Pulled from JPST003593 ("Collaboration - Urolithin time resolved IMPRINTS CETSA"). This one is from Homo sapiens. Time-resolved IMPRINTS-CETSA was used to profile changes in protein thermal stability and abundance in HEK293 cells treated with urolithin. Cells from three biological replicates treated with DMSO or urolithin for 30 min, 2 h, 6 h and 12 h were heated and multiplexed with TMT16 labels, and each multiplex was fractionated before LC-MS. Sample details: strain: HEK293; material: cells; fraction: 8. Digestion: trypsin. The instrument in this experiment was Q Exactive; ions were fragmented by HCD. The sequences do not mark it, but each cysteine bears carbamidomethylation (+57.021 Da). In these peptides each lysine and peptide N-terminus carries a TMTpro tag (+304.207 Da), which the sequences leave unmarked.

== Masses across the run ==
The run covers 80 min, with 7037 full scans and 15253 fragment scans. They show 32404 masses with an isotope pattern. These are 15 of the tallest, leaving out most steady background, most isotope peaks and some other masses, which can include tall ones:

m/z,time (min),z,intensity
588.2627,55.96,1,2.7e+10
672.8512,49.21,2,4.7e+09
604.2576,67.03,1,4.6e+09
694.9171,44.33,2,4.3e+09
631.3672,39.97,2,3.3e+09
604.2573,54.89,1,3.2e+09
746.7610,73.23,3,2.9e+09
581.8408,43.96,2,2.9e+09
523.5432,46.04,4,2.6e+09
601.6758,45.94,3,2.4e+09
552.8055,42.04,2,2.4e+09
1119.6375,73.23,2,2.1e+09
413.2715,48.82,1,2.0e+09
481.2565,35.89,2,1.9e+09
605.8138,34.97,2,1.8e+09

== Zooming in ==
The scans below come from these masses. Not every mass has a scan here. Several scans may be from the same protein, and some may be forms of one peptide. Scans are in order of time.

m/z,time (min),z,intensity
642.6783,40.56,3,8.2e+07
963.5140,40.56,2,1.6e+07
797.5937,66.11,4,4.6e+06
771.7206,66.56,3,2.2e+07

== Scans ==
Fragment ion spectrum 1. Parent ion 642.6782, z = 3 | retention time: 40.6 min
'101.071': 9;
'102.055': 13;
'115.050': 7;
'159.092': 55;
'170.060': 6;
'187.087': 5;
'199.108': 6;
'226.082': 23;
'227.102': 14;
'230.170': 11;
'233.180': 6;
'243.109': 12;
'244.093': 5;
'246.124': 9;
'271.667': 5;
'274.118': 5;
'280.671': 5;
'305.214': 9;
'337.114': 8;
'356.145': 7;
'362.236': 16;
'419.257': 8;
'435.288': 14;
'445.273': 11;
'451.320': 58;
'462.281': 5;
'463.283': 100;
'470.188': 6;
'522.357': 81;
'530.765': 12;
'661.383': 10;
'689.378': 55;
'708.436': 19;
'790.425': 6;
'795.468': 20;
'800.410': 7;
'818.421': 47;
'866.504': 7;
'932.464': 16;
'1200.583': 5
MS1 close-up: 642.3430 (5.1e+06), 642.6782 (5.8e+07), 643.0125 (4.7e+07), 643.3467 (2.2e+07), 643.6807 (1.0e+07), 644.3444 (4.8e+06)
Identified fragments: [(463.283, "b2+"), (522.357, "y2+"), (451.320, "y1+"), (689.378, "b4+"), (159.092, "immonium W"), (818.421, "b5+"), (226.082, "int. EN-H2O"), (795.468, "y4+"), (708.436, "y3+"), (362.236, "b1+"), (932.464, "b6+"), (227.102, "int. PE"), (435.288, "a2+"), (102.055, "immonium E"), (243.109, "int. NQ"), (445.273, "b2-H2O+"), (661.383, "a4+"), (246.124, "int. SW-CO"), (101.071, "immonium Q"), (305.214, "tag ion"), (866.504, "y5+"), (356.145, "int. PEE"), (800.410, "b5-H2O+"), (790.425, "a5+"), (470.188, "int. PEEN"), (199.108, "int. TP"), (244.093, "int. EN"), (1200.583, "b9-H2O+"), (274.118, "int. SW")]
Peptide: GTPEENQASWAK
Confidence: 99%
Source protein: Jupiter microtubule associated homolog 1 (JPT1, Q9UK76)

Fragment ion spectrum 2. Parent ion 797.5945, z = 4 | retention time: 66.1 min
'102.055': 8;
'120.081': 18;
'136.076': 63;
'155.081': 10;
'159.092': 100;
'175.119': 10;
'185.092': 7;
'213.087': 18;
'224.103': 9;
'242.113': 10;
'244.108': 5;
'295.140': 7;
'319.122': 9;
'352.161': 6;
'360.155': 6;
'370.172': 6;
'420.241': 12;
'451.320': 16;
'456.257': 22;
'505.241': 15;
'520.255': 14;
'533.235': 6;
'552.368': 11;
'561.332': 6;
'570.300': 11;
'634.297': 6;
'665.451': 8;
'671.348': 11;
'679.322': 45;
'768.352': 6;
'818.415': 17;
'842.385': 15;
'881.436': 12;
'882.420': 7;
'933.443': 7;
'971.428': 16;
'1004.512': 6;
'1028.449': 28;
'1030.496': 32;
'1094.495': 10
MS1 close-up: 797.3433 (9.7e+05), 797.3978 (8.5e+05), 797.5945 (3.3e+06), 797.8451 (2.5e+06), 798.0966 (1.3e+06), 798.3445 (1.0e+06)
Identified fragments: [(159.092, "immonium W"), (136.076, "immonium Y"), (679.322, "b4+"), (1030.496, "y9-CH4SO+"), (1028.449, "b7+"), (456.257, "y4-CH4SO+"), (213.087, "int. PD"), (120.081, "immonium F"), (818.415, "y7-CH4SO+"), (971.428, "b6+"), (842.385, "b5+"), (520.255, "y4+"), (420.241, "b1+"), (671.348, "y6-CH4SO+"), (570.300, "y5-CH4SO+"), (155.081, "int. PG"), (1094.495, "y9+"), (242.113, "int. PGS"), (175.119, "y1+"), (224.103, "int. PGS-H2O"), (102.055, "immonium E"), (933.443, "y8-CH4SO+"), (185.092, "int. PD-CO"), (882.420, "y7+"), (634.297, "y5+"), (360.155, "int. PDF"), (370.172, "int. PGSAG"), (533.235, "int. PGSAGY"), (244.108, "int. GW")]
Peptide: DGSDYEGWCWPGSAGYPDFTNPTM[+15.9949]R with an M+1 precursor
Confidence: 90%
Source protein: Neutral alpha-glucosidase AB (GANAB, Q14697)

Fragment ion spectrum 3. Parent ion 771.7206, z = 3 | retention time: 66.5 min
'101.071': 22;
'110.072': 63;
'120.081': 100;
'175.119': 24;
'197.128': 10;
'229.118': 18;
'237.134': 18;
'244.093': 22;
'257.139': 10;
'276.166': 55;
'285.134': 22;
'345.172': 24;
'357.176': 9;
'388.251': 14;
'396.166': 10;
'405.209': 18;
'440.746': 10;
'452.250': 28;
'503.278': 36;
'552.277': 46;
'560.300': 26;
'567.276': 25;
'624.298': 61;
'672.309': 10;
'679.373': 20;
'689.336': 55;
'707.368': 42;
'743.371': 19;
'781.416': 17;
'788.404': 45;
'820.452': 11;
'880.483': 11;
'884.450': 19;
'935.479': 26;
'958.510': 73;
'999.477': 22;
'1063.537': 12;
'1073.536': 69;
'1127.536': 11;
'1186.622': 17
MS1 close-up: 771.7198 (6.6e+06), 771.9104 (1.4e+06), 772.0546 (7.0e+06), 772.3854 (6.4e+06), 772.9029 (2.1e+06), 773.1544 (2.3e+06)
Identified fragments: [(120.081, "immonium F"), (958.510, "y8+"), (1073.536, "y9+"), (110.072, "immonium H"), (624.298, "b3+"), (276.166, "y2+"), (689.336, "y5+"), (552.277, "y4+"), (788.404, "y6+"), (707.368, "b4-CH4SO+"), (503.278, "b2-CH4SO+"), (452.250, "b1+"), (935.479, "b6-CH4SO+"), (560.300, "b3-CH4SO+"), (567.276, "b2+"), (175.119, "y1+"), (345.172, "y5++"), (285.134, "int. HF"), (101.071, "immonium Q"), (244.093, "int. DQ"), (999.477, "b6+"), (884.450, "b5+"), (237.134, "int. VH"), (405.209, "y3+"), (229.118, "int. ID"), (1186.622, "y10+"), (1063.537, "b7-CH4SO+"), (820.452, "b5-CH4SO+"), (1127.536, "b7+"), (257.139, "int. HF-CO"), (672.309, "y5-NH3+"), (357.176, "int. IDQ")]
Peptide: M[+15.9949]N[+0.9840]GFIDQIDGIVHFETR
Confidence: 99%
Source protein: COP9 signalosome complex subunit 4 (COPS4, Q9BT78)

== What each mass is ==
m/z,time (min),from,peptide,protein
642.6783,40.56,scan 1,GTPEENQASWAK,JPT1
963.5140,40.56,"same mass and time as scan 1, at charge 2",GTPEENQASWAK,JPT1
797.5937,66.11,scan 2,DGSDYEGWCWPGSAGYPDFTNPTM[+15.9949]R with an M+1 precursor,GANAB
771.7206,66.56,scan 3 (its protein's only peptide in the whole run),M[+15.9949]N[+0.9840]GFIDQIDGIVHFETR,COPS4 (rests on one peptide)